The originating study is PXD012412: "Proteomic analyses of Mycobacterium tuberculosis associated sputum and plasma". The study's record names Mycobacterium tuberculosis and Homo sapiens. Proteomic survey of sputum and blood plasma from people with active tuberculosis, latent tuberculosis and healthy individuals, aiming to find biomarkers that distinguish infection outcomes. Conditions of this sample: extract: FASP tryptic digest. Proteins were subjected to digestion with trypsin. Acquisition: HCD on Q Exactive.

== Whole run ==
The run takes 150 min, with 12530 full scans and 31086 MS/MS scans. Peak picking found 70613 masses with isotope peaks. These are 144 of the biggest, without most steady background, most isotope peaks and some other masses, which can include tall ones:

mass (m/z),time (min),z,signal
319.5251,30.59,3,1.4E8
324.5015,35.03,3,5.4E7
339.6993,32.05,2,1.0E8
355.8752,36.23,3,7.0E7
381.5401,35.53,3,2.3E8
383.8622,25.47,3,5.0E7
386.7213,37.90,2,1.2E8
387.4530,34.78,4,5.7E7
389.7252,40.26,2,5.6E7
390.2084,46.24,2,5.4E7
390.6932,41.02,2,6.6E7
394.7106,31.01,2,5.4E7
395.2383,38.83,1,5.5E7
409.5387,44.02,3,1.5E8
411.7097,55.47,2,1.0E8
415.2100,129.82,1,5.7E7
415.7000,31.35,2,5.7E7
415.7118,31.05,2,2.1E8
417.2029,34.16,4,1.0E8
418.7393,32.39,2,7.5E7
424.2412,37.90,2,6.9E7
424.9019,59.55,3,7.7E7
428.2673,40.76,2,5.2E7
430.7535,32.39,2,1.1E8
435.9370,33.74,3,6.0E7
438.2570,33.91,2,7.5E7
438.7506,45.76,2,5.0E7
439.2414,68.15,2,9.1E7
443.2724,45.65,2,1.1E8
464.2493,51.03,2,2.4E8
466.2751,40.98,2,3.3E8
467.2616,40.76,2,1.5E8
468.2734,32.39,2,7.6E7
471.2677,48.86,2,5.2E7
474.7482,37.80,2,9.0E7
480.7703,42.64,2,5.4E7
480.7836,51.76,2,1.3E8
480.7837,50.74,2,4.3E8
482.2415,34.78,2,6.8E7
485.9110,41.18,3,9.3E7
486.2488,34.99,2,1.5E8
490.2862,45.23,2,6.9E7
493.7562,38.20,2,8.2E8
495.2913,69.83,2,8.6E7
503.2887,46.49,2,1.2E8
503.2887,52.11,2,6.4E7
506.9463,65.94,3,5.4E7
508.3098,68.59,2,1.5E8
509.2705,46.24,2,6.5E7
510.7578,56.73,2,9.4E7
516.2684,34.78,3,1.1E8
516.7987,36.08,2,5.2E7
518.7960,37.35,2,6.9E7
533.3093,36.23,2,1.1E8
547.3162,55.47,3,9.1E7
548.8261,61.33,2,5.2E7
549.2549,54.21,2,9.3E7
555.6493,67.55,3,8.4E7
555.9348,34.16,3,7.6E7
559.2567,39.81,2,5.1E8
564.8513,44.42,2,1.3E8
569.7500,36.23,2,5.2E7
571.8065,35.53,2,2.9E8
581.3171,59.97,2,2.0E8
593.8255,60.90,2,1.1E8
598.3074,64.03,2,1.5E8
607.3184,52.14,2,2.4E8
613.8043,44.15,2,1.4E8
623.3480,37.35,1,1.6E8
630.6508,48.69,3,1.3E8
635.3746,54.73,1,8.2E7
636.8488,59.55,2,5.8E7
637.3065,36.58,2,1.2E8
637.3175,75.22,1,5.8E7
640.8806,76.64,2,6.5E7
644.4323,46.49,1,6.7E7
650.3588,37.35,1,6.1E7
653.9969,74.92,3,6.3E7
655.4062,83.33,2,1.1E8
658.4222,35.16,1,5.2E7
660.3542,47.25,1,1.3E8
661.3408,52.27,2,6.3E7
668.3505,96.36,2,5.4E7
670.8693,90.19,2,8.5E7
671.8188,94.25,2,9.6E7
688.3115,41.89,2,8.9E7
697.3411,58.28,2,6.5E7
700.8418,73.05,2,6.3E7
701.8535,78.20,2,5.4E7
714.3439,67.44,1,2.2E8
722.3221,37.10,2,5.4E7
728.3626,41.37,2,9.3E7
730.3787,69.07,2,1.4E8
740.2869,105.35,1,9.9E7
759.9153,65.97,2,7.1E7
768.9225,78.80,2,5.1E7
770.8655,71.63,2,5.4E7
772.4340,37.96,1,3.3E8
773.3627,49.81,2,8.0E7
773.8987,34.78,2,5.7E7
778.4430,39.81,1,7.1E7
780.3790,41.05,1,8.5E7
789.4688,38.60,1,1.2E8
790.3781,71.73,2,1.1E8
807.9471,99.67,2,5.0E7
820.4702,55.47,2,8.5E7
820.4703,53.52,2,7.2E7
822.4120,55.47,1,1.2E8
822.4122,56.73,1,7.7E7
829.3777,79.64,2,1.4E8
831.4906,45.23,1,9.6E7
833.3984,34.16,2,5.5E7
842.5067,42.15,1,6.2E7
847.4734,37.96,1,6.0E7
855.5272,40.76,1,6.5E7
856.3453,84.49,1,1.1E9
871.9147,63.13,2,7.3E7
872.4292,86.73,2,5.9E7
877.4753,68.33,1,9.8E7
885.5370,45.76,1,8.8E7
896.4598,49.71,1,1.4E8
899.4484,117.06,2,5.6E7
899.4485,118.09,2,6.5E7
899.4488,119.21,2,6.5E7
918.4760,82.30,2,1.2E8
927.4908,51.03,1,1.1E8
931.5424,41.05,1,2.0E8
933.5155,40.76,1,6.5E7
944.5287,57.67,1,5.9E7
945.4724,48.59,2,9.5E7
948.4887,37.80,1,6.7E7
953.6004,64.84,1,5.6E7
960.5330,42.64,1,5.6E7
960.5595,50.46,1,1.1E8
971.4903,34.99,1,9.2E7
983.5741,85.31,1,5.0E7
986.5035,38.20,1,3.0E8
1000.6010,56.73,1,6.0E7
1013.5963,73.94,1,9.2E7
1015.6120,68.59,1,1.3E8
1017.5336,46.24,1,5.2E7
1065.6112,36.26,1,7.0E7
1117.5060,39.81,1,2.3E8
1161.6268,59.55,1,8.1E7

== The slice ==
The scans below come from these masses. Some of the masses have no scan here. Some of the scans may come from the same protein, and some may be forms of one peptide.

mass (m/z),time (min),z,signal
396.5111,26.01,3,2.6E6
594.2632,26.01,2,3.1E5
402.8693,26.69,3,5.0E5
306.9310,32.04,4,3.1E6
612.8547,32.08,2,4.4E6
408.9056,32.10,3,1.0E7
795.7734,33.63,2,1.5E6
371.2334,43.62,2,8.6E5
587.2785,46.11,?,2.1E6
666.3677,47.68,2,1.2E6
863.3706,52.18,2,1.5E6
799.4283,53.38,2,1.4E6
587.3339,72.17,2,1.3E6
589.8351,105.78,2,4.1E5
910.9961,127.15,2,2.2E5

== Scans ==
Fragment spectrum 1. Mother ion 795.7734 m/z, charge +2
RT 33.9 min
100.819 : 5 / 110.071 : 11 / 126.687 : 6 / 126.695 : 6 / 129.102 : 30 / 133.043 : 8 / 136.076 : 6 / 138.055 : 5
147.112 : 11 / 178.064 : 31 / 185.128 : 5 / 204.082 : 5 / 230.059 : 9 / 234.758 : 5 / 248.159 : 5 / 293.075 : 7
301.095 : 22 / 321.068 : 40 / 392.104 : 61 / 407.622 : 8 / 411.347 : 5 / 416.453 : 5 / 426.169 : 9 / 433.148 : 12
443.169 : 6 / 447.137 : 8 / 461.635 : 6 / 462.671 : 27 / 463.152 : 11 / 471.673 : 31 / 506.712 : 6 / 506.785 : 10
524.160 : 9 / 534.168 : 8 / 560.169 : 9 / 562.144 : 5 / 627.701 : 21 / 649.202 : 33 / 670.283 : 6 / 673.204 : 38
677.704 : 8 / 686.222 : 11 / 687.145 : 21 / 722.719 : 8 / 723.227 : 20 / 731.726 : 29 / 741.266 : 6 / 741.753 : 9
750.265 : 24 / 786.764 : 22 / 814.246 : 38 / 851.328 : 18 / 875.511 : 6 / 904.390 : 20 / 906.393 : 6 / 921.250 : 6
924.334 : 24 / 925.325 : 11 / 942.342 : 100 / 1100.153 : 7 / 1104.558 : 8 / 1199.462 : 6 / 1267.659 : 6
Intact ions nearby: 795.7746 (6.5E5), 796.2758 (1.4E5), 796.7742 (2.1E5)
Matched peaks: y1 +K 147.112 | y5 670.283 | y7 +PH 904.390 | b2 +C(+57.02)C(+57.02) 321.068 | b3 +A 392.104 | b5 +AA 534.168 | b6 +D(+37.95) 687.145 | b8 +PH 921.250 | b12(2+) 722.719 | y1-H2O 129.102 | a1 133.043 | a2 293.075 | prec-H2O(2+) 786.764 | H immonium 110.071 | Y immonium 136.076
Best hit: C(+57.02)C(+57.02)AAADPHEC(+57.02)YAK, carrying a calcium ion in place of two protons (+37.947 Da) at an undetermined site (confidence 40%) / another sequence or form (confidence 60%)

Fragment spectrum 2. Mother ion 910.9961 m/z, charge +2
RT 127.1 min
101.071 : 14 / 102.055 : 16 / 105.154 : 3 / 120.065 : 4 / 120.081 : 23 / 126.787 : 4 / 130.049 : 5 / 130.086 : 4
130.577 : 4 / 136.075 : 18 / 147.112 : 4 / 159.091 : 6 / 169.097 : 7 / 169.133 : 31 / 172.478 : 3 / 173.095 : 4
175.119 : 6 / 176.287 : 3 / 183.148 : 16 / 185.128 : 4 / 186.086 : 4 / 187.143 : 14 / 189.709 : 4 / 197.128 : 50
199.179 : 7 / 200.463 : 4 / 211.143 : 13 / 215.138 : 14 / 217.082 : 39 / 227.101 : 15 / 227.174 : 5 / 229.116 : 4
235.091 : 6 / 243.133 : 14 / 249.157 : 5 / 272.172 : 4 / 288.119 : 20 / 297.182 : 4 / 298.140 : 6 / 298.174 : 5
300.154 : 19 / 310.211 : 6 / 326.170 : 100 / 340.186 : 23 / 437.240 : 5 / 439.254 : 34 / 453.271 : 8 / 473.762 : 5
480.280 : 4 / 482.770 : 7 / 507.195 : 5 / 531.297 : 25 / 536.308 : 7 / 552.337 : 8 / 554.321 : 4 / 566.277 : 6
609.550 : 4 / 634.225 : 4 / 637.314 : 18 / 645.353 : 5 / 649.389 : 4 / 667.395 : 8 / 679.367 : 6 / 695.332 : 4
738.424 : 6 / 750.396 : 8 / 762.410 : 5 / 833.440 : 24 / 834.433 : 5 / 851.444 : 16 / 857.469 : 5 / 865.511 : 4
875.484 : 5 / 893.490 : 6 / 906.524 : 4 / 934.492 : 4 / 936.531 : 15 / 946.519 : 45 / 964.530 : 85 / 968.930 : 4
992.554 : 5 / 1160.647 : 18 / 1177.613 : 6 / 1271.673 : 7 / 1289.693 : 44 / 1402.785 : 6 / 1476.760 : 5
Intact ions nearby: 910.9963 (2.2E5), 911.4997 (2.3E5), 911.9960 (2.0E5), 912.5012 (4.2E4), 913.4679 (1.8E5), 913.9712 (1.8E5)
Matched peaks: y1 +T 120.065 | y2 +D 235.091 | y8 857.469 | b2 +AP 169.097 | b3 +E 298.140 | b6 +PLE 637.314 | b7 +L 750.396 | b8 +T 851.444 | b9 +L 964.530 | b11 +PV 1160.647 | b12 +E 1289.693 | b13 +L 1402.785 | y1-H2O 102.055 | y2-H2O 217.082 | y3-H2O 288.119 | b8-H2O 833.440 | b9-H2O 946.519 | b12-H2O 1271.673 | a9 936.531 | internal-LAD 300.154 | internal-LPV 310.211 | internal-PVE 326.170 | internal-EPL 340.186 | internal-PEPL 437.240 | internal-LPVE 439.254 | internal-PLEL 453.271 | internal-PVELL 552.337 | internal-PEPLE 566.277 | internal-PLELTL 667.395 | internal-PEPLEL 679.367
Best hit: APEPLELTLPVELLADT (confidence 98%)

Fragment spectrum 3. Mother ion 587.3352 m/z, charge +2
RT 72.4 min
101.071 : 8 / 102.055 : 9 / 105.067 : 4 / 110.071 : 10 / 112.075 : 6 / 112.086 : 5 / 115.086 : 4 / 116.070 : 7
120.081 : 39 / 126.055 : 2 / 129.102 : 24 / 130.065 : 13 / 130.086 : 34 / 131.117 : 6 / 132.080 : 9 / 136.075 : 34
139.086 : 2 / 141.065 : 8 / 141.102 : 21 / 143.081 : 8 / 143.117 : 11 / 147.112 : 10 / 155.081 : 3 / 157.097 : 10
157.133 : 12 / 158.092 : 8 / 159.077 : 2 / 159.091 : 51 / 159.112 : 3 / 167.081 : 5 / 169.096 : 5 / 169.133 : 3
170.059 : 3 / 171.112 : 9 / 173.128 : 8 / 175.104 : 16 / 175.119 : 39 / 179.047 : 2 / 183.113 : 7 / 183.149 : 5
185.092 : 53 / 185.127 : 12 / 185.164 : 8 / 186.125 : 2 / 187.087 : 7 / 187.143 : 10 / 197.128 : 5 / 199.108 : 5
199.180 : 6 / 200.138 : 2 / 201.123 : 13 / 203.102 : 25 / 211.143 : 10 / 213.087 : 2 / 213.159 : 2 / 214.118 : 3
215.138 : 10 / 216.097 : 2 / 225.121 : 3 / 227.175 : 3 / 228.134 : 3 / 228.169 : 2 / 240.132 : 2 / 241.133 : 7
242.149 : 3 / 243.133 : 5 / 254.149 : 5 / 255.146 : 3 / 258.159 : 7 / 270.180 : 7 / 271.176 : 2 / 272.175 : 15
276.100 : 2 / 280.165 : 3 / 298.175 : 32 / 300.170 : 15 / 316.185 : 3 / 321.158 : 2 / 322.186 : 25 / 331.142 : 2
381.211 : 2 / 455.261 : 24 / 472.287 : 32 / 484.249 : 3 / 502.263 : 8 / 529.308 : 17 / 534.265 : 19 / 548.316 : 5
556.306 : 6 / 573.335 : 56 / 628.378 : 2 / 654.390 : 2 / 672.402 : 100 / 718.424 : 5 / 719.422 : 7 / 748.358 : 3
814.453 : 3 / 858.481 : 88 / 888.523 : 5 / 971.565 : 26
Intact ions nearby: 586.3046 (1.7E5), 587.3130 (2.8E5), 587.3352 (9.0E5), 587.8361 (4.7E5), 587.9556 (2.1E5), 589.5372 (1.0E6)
Matched peaks: y1 +R 175.119 | y4 +PSI 472.287 | y5 +T 573.335 | y6 +V 672.402 | y7 +W 858.481 | y8 +L 971.565 | b2 +TT 203.102 | b3 +L 316.185 | b4 +W 502.263 | y1-NH3 158.092 | y2-NH3 271.176 | y4-NH3 455.261 | y5-NH3 556.306 | y6-H2O 654.390 | b2-H2O 185.092 | b3-H2O 298.175 | b4-H2O 484.249 | internal-TP-CO 171.112 | internal-VT-CO 173.128 | internal-VT-H2O 183.113 | internal-TL-CO 187.143 | internal-TL-H2O 197.128 | internal-TP 199.108 | internal-VT 201.123 | internal-TL 215.138 | internal-LW-CO 272.175 | internal-LW 300.170 | R-NH3 immonium 112.086 | W immonium 159.091
Best hit: TTLWVTPSIR (confidence 99%)

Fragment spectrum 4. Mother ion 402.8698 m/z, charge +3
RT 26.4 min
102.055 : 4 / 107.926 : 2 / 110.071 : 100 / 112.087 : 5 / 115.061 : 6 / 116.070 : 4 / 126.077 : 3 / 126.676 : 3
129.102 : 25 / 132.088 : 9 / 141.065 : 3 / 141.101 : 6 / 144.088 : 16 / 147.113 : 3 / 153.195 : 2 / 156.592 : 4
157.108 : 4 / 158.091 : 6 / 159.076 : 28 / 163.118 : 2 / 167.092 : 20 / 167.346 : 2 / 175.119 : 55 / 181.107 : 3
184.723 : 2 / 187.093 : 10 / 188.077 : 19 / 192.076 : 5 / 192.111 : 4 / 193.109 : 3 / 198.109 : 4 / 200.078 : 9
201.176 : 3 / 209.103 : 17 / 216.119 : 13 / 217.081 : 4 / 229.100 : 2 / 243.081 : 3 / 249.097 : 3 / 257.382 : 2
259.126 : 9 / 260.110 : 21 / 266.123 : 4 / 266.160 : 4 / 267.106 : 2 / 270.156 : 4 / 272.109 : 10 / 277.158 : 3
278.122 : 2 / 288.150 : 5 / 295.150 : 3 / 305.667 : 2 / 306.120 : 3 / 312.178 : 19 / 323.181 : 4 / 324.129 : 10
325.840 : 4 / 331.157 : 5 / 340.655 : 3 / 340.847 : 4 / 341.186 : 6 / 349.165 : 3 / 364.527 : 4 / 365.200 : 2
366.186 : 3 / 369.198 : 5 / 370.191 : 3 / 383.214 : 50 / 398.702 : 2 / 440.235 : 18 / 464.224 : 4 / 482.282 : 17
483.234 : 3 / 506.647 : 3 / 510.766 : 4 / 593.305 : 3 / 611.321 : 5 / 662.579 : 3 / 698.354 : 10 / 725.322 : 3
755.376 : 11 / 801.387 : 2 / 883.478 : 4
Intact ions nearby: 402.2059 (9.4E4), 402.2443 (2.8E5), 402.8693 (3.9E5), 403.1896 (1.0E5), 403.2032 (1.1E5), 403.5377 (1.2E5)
Matched peaks: y1 +R 175.119 | y2 +H 312.178 | y2(2+) 156.592 | y3 +A 383.214 | y3(2+) 192.111 | y4 +V 482.282 | y5 +E 611.321 | y6 +S 698.354 | y7 +K(+57.02) 883.478 | y8(2+) +H 510.766 | y8(3+) 340.847 | y9(3+) +A 364.527 | b3 +DAH 324.129 | b6 +K(+57.02)SE 725.322 | y1-H2O 157.108 | y1-NH3 158.091 | y2-NH3 295.150 | y3-NH3 366.186 | y5-H2O 593.305 | b3-H2O 306.120 | a2 159.076 | internal-AH-CO 181.107 | internal-AH 209.103 | internal-SE 217.081 | internal-HK(+57.02) 323.181 | E immonium 102.055 | H immonium 110.071 | R-NH3 immonium 112.087
Best hit: DAHK(+57.02)SEVAHR (confidence 60%) / DAHKSE(+57.02)VAHR (confidence 10%) / another sequence or form (confidence 30%)
These differ only in where the modification sits.

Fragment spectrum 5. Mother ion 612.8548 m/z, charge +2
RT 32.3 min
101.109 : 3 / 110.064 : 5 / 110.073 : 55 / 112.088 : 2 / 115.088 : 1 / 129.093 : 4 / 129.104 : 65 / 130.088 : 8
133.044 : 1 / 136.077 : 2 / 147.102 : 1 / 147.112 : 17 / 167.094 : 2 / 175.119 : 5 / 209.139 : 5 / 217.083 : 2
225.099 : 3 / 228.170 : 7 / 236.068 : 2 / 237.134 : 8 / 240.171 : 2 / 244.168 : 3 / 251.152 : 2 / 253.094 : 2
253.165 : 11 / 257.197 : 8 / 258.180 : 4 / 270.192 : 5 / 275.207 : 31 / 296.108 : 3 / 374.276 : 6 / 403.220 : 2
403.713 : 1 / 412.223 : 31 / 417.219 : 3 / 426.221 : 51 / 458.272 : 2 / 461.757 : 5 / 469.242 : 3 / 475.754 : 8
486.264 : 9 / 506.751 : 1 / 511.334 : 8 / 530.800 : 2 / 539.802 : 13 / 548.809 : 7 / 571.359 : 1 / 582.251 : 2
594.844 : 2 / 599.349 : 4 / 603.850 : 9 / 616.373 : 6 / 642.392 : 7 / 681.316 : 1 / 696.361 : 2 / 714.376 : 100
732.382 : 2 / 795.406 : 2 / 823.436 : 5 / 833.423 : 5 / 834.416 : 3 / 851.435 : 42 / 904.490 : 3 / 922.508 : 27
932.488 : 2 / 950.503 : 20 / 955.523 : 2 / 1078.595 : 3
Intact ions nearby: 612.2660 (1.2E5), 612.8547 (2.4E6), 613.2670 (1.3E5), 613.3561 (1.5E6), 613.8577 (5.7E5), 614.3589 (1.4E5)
Matched peaks: y1 +K 147.112 | y2 +K 275.207 | y3 +V 374.276 | y4 +H 511.334 | y8 955.523 | b2 +LR 270.192 | b4 +SE 486.264 | b5 +I 599.349 | b6 +D 714.376 | b7 +H 851.435 | b7(2+) 426.221 | b8 +V 950.503 | b8(2+) 475.754 | b9 +K 1078.595 | b9(2+) 539.802 | y1-NH3 130.088 | y2-H2O 257.197 | y2-NH3 258.180 | b2-NH3 253.165 | b4-NH3 469.242 | b6-H2O 696.361 | b7-H2O 833.423 | b7-H2O(2+) 417.219 | b8-H2O 932.488 | b9-H2O(2+) 530.800 | a4 458.272 | a5 571.359 | a7 823.436 | a8 922.508 | prec-H2O(2+) 603.850 | internal-HV-CO 209.139 | internal-SE 217.083 | internal-DH-CO 225.099 | internal-VK 228.170 | internal-HV 237.134 | internal-DH 253.094 | H immonium 110.073
Best hit: LRSEIDHVKK (confidence 99%)

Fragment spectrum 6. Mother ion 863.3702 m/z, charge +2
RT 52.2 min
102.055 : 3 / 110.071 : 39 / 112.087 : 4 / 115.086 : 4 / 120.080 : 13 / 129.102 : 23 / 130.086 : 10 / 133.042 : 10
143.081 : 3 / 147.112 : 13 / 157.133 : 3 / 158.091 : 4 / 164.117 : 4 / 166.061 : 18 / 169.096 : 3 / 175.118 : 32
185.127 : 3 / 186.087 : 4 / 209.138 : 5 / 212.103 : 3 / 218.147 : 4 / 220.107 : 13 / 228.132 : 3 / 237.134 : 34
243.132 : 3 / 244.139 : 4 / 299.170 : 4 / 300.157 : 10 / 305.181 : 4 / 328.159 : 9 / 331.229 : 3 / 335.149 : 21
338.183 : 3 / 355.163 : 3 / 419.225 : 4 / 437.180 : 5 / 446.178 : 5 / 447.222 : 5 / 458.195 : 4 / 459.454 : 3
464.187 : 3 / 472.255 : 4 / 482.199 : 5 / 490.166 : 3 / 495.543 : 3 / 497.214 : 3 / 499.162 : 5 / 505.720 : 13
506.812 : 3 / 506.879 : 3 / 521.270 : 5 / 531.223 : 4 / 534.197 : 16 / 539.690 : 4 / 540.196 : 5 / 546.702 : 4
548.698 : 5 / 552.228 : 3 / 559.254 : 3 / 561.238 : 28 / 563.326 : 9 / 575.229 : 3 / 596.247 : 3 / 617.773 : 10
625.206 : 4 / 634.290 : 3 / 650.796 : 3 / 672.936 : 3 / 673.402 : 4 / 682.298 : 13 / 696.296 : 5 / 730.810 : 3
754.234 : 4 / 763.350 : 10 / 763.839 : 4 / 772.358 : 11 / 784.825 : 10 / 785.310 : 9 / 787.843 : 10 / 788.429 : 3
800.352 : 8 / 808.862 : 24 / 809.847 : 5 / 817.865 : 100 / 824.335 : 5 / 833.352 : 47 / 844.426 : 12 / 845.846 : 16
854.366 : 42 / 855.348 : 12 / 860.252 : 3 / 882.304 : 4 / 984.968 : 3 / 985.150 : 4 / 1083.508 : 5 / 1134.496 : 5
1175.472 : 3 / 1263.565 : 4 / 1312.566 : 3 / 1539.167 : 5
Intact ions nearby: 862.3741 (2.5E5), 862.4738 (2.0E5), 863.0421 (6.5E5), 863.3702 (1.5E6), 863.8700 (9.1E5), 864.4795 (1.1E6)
Matched peaks: y1 +R 175.118 | y2 +C(+57.02) 335.149 | y3 +E 464.187 | y5 +GL 634.290 | y7 +PL 844.426 | y13(2+) 763.839 | b2 +AA 143.081 | b5 +GGA 328.159 | b9 882.304 | y1-NH3 158.091 | y3-H2O 446.178 | y4-H2O 559.254 | y9-H2O(2+) 561.238 | a2 115.086 | prec-H2O(2+) 854.366 | E immonium 102.055 | R-NH3 immonium 112.087 | C(cam) immonium 133.042
Best hit: AAGGAVC(+57.02)EQPLGLEC(+57.02)R + a potassium ion in place of a proton (+37.956 Da) (site open) (confidence 90%)

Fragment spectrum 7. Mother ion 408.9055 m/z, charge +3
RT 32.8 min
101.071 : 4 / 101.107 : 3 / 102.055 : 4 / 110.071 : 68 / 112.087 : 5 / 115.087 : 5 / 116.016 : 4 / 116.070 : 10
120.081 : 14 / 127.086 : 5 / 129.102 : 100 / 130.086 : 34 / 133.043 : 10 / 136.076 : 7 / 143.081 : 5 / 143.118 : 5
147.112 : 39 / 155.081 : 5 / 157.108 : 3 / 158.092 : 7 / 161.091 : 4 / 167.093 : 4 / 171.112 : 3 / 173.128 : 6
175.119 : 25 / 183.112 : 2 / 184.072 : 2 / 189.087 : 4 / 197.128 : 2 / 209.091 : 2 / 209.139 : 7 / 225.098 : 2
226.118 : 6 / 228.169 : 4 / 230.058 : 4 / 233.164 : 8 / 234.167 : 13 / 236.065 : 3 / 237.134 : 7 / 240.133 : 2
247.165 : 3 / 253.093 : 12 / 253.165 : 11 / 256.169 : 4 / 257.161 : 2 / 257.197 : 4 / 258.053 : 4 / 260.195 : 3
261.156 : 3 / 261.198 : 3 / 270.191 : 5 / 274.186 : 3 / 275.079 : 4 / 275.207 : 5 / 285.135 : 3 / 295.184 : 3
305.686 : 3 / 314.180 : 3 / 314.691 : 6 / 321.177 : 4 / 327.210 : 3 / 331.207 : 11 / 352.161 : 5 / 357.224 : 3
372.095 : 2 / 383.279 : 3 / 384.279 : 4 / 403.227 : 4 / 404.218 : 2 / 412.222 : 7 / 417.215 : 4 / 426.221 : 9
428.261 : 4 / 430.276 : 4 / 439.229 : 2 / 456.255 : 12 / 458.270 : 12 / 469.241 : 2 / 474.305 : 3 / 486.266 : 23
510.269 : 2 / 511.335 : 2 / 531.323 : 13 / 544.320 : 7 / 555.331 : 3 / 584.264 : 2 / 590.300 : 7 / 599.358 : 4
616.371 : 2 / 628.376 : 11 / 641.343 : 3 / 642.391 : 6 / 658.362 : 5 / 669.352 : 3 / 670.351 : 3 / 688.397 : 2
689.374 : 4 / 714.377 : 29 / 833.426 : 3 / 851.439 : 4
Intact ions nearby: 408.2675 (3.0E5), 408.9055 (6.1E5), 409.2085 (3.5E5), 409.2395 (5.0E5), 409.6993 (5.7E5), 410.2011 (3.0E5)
The same neutral mass as scan 5, in a different charge state. Recurring here: scan 5's b4, b5, b6, b7, b7(2+), y1, y2 and y4.
Matched peaks: y1 +K 147.112 | y2 +K 275.207 | y4 +HV 511.335 | y4(2+) 256.169 | b2 +LR 270.191 | b3 +S 357.224 | b4 +E 486.266 | b5 +I 599.358 | b6 +D 714.377 | b7 +H 851.439 | b7(2+) 426.221 | y1-H2O 129.102 | y1-NH3 130.086 | y2-H2O 257.197 | b2-NH3 253.165 | b2-NH3(2+) 127.086 | b4-NH3 469.241 | b7-H2O 833.426 | b7-H2O(2+) 417.215 | a4 458.270 | prec-NH3(3+) 403.227 | internal-DHV 352.161 | K immonium 101.107 | E immonium 102.055 | H immonium 110.071 | R-NH3 immonium 112.087
Best hit: LRSEIDHVKK (confidence 99%)
Probable co-eluting peptide: C(+57.02)NNVGVR/2 at m/z 409.70, with y1 175.119 | y2 274.186 | b2 275.079 | y3 331.207 | y4 430.276 | y5 544.320 | y6 658.362

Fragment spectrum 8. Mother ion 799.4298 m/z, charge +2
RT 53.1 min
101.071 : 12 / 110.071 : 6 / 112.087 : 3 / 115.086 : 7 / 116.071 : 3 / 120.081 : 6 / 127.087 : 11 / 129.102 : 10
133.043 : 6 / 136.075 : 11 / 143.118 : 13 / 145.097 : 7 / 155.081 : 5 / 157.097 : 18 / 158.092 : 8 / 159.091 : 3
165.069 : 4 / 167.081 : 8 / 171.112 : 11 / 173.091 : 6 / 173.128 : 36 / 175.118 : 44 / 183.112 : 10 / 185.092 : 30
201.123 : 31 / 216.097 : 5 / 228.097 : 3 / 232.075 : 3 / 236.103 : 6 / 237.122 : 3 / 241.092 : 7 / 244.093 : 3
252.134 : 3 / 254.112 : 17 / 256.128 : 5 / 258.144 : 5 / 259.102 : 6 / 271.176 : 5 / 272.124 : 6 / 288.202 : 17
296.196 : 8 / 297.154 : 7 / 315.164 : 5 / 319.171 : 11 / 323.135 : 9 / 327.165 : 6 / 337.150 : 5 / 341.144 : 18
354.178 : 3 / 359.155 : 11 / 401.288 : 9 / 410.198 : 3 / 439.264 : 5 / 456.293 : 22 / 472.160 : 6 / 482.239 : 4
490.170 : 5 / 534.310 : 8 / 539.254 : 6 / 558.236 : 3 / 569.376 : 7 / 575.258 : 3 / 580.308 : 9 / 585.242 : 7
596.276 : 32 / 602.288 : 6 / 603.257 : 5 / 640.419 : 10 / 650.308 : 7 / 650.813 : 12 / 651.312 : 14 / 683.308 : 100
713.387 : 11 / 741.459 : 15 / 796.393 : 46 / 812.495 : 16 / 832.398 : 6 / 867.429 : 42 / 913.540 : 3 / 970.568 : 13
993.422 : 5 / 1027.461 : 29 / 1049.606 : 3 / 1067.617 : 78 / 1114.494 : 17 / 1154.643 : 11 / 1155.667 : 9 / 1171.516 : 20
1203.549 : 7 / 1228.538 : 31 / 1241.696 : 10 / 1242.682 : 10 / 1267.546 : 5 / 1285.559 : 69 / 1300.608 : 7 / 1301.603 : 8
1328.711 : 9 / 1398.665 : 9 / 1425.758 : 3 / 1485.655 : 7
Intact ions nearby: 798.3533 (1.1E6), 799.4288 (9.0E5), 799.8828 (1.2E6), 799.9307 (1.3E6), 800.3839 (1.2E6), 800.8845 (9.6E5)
Matched peaks: y1 +R 175.118 | y2 +L 288.202 | y4 +PA 456.293 | y5 +L 569.376 | y6 +A 640.419 | y7 +T 741.459 | y8 +A 812.495 | y9 +T 913.540 | y10 +G 970.568 | y11 +P 1067.617 | y11(2+) 534.310 | y12 +S 1154.643 | y13 +S 1241.696 | y14 +S 1328.711 | y15 +P 1425.758 | y15(2+) 713.387 | b2 +AT 173.091 | y1-NH3 158.092 | y2-NH3 271.176 | y4-NH3 439.264 | y11-H2O 1049.606 | b2-H2O 155.081 | b3-H2O 252.134 | a2 145.097 | internal-PSS-H2O 254.112 | internal-PGT 256.128 | internal-PSS 272.124 | internal-PGTA 327.165 | internal-PSSS 359.155 | R-NH3 immonium 112.087
Best hit: ATPSSSPGTATALPALR (confidence 99%)
Probable co-eluting peptide: ISIGGGSC(+57.02)AISGGYGSR/2 at m/z 799.88, with b2 201.123 | y3 319.171 | y5 539.254 | y6 596.276 | y7 683.308 | y8 796.393 | y9 867.429 | y10 1027.461 | y11 1114.494 | y12 1171.516 | y13 1228.538 | y14 1285.559

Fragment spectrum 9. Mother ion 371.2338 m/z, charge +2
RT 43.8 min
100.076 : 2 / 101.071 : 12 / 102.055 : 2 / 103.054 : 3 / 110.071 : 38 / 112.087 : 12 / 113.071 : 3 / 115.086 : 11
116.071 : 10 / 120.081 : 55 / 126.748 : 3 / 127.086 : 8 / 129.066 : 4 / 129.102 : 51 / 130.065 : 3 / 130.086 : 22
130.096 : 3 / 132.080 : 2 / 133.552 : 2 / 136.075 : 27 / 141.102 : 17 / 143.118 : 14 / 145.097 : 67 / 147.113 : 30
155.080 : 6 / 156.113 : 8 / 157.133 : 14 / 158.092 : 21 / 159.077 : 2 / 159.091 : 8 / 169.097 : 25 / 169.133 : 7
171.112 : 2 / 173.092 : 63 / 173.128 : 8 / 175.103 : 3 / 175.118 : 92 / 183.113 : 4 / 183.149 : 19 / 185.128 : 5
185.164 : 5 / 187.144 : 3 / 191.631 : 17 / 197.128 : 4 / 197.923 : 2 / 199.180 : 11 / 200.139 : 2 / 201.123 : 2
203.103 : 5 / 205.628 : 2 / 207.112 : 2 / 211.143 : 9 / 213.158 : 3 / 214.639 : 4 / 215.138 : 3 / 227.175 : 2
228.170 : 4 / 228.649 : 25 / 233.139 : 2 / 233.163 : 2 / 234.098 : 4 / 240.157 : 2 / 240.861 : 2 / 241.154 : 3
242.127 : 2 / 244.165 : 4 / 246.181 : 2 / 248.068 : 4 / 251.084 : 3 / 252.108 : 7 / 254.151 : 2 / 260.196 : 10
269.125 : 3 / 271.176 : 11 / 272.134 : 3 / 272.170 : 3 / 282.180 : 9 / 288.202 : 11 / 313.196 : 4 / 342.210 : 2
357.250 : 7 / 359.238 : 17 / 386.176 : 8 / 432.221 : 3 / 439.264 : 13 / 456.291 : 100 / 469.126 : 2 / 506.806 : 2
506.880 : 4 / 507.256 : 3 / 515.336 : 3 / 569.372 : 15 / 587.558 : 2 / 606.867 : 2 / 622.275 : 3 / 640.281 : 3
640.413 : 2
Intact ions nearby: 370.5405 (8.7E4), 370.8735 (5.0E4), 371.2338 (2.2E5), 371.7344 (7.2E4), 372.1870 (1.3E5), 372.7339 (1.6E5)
Against scan 8, the neutral mass is about 856.39 Da lighter. The peaks in common include that scan's y1, y2, y4, y5 and y6.
Matched peaks: y1 +R 175.118 | y2 +L 288.202 | y3 +A 359.238 | y4 +P 456.291 | y4(2+) 228.649 | y5 +L 569.372 | y6 +A 640.413 | b2 +TA 173.092 | y1-NH3 158.092 | y2-NH3 271.176 | y3-NH3 342.210 | y4-NH3 439.264 | b2-H2O 155.080 | a2 145.097 | internal-PA-CO 141.102 | internal-AL-CO 157.133 | internal-PA 169.097 | internal-LP-CO 183.149 | internal-AL 185.128 | internal-LP 211.143 | internal-ALP 282.180 | R-NH3 immonium 112.087
Best hit: TALPALR (confidence 99%)

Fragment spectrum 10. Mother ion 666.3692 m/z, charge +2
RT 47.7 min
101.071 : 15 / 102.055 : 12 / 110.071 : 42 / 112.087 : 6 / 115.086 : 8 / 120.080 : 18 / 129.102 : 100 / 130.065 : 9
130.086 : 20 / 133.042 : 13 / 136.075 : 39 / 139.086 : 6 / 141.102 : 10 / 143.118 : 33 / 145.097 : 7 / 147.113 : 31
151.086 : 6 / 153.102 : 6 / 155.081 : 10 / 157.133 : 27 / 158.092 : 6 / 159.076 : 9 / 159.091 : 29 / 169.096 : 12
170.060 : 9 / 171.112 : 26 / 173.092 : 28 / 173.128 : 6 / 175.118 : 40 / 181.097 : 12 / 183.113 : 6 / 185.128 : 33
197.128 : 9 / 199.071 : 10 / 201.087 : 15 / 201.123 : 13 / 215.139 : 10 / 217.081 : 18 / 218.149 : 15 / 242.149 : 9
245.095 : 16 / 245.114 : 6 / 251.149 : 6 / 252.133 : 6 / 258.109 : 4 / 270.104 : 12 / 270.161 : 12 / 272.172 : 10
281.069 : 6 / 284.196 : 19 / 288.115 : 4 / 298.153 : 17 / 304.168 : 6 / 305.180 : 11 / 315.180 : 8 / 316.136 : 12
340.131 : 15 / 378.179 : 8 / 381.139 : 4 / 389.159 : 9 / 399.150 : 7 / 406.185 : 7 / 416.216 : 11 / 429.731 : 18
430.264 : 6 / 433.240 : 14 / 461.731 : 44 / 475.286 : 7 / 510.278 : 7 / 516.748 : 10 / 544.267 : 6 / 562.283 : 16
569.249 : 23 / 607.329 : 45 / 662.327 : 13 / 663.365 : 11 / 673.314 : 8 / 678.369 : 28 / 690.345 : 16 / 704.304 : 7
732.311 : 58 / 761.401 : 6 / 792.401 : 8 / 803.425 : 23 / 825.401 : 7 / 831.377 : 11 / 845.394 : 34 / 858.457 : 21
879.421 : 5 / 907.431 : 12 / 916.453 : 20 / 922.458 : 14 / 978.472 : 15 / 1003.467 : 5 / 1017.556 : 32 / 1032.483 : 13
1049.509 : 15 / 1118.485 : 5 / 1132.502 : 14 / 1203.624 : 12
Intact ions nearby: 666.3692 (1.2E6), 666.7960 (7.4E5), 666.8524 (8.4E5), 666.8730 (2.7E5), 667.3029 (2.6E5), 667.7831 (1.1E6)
Matched peaks: y1 +K 147.113 | y3 +GT 305.180 | y4 +Q 433.240 | y5 +E 562.283 | y6 +Q 690.345 | y7 +L 803.425 | y9 +TL 1017.556 | y10 +W 1203.624 | b2 +KW 315.180 | y1-H2O 129.102 | y1-NH3 130.086 | y4-NH3 416.216 | y5-H2O 544.267 | y6-NH3 673.314 | b2-NH3 298.153 | Q immonium 101.071 | E immonium 102.055 | W immonium 159.091
Best hit: KWTLLQEQGTK (confidence 99%)

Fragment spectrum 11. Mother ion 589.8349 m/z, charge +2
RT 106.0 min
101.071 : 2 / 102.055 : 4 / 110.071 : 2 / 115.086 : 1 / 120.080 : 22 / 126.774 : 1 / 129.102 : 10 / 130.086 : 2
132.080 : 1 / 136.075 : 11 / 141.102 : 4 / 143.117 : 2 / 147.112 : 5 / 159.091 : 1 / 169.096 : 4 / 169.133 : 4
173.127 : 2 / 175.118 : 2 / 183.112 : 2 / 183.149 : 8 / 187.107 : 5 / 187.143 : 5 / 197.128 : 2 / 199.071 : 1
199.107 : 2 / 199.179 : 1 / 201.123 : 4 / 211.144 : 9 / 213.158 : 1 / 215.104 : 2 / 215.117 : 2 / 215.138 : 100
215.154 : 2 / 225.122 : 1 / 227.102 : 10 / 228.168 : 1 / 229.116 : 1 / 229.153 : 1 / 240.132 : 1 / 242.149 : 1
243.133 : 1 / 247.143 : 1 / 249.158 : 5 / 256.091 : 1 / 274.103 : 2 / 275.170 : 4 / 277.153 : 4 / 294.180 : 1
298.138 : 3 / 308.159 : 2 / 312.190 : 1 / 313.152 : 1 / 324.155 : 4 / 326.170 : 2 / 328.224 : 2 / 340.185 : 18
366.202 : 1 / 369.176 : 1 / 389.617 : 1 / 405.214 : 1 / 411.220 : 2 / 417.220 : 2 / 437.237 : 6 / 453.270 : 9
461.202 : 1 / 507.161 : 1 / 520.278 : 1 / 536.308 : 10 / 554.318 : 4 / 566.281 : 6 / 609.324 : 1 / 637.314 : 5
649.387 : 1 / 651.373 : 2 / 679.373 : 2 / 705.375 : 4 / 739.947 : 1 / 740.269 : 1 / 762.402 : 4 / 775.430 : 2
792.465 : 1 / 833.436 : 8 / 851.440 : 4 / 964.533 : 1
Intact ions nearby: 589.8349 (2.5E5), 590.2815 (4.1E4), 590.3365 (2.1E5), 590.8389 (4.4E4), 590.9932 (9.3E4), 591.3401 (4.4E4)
Relative to scan 2, the neutral mass is about 642.32 Da lighter. Shared peaks include that scan's b2, b3, b6, b8 and b9.
Matched peaks: y2 +PV 215.138 | y3 +L 328.224 | b2 +AP 169.096 | b3 +E 298.138 | b6 +PLE 637.314 | b8 +LT 851.440 | b9 +L 964.533 | y2-H2O 197.128 | b8-H2O 833.436 | a2 141.102 | a6 609.324 | internal-TLP-H2O 294.180 | internal-TLP 312.190 | internal-PEP 324.155 | internal-EPL 340.185 | internal-PEPL 437.237 | internal-PLEL 453.270 | internal-PLELT 554.318 | internal-PEPLE 566.281 | E immonium 102.055
Best hit: APEPLELTLPV (confidence 98%)

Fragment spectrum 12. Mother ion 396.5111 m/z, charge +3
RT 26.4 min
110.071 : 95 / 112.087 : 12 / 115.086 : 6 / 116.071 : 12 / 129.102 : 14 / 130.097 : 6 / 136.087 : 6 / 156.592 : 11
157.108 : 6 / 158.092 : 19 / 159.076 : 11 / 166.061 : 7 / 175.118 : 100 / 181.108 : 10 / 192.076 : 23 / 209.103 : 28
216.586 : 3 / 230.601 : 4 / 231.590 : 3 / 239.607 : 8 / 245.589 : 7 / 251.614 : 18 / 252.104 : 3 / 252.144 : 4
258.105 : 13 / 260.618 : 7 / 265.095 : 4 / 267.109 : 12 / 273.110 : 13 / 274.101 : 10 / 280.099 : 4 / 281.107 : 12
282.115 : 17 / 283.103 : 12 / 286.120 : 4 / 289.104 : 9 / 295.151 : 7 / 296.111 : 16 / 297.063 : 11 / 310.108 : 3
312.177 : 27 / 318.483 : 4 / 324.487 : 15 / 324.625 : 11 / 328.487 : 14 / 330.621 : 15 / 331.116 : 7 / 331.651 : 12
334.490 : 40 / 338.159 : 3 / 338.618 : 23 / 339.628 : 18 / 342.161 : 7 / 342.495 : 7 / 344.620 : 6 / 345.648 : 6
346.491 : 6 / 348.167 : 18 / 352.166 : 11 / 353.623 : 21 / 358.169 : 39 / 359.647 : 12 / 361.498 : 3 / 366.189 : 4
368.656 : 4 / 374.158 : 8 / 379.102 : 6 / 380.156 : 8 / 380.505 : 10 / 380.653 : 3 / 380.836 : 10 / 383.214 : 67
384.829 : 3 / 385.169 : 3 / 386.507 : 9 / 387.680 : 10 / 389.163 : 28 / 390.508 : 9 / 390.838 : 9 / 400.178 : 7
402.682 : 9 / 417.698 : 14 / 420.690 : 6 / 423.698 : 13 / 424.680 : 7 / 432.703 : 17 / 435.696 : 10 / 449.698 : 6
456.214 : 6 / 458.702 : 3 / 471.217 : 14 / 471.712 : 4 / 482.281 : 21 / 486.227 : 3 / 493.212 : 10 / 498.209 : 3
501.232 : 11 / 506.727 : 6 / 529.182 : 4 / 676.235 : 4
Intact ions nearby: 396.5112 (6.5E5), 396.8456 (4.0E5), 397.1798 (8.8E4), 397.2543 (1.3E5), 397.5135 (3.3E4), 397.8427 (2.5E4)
Matched peaks: y1 +R 175.118 | y2 +H 312.177 | y2(2+) 156.592 | y3 +A 383.214 | y4 +V 482.281 | y6(2+) +SE(+37.95) 368.656 | y7(2+) +K 432.703 | y8(2+) +H 501.232 | y8(3+) 334.490 | y9(3+) +A 358.169 | b6(2+) 353.623 | y1-H2O 157.108 | y1-NH3 158.092 | y2-NH3 295.151 | y3-NH3 366.189 | y6-H2O(2+) 359.647 | y7-H2O(2+) 423.698 | b6-H2O(2+) 344.620 | a2 159.076 | prec-H2O(3+) 390.508 | prec-NH3(3+) 390.838 | H immonium 110.071 | R-NH3 immonium 112.087
Best hit: DAHKSEVAHR + a calcium ion in place of two protons (+37.947 Da) (site open) (confidence 90%)

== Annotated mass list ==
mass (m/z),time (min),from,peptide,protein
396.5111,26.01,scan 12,DAHKSEVAHR with a calcium ion in place of two protons (+37.947 Da) (unlocalised),ALB
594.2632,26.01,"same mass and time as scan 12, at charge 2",DAHKSEVAHR + a calcium ion in place of two protons (+37.947 Da) (site open),ALB
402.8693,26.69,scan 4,DAHK(+57.02)SEVAHR (uncertain),"ALB, if the peptide is right"
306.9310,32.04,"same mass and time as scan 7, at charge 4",LRSEIDHVKK,"KRT6A (or a close relative), a contaminant"
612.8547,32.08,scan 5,LRSEIDHVKK,"KRT6A (or a close relative), a contaminant"
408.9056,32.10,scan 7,LRSEIDHVKK,"KRT6A (or a close relative), a contaminant"
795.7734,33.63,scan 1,"C(+57.02)C(+57.02)AAADPHEC(+57.02)YAK, carrying a calcium ion in place of two protons (+37.947 Da) at an undetermined site (only a guess)","ALB, if the peptide is right"
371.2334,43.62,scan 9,TALPALR,MUC5B
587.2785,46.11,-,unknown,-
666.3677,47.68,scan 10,KWTLLQEQGTK,"KRT6A (or a close relative), a contaminant"
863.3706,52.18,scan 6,"AAGGAVC(+57.02)EQPLGLEC(+57.02)R and a potassium ion in place of a proton (+37.956 Da), position not fixed by the fragments",MUC5B
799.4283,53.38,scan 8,ATPSSSPGTATALPALR,MUC5B
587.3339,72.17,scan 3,TTLWVTPSIR,MUC5B
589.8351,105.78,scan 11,APEPLELTLPV,BPIFB2
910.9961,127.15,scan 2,APEPLELTLPVELLADT,BPIFB2

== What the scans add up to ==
- Scans 2 and 11: 2 peptides of BPI fold-containing family B member 2 (BPIFB2, Q8N4F0). These scans cover residues 104-120 of its 458 residues.
- Scans 3, 6, 8 and 9: 4 peptides of Mucin-5B (MUC5B, Q9HC84). These scans cover residues 1466-1475, 1953-1969 and 2346-2361 of its 5762 residues.
- Scans 5, 7 and 10: 2 peptides of Keratin, type II cytoskeletal 6A (KRT6A, P02538), a common contaminant. These scans cover residues 194-204 and 391-400 of its 564 residues. Each could also come from a close relative.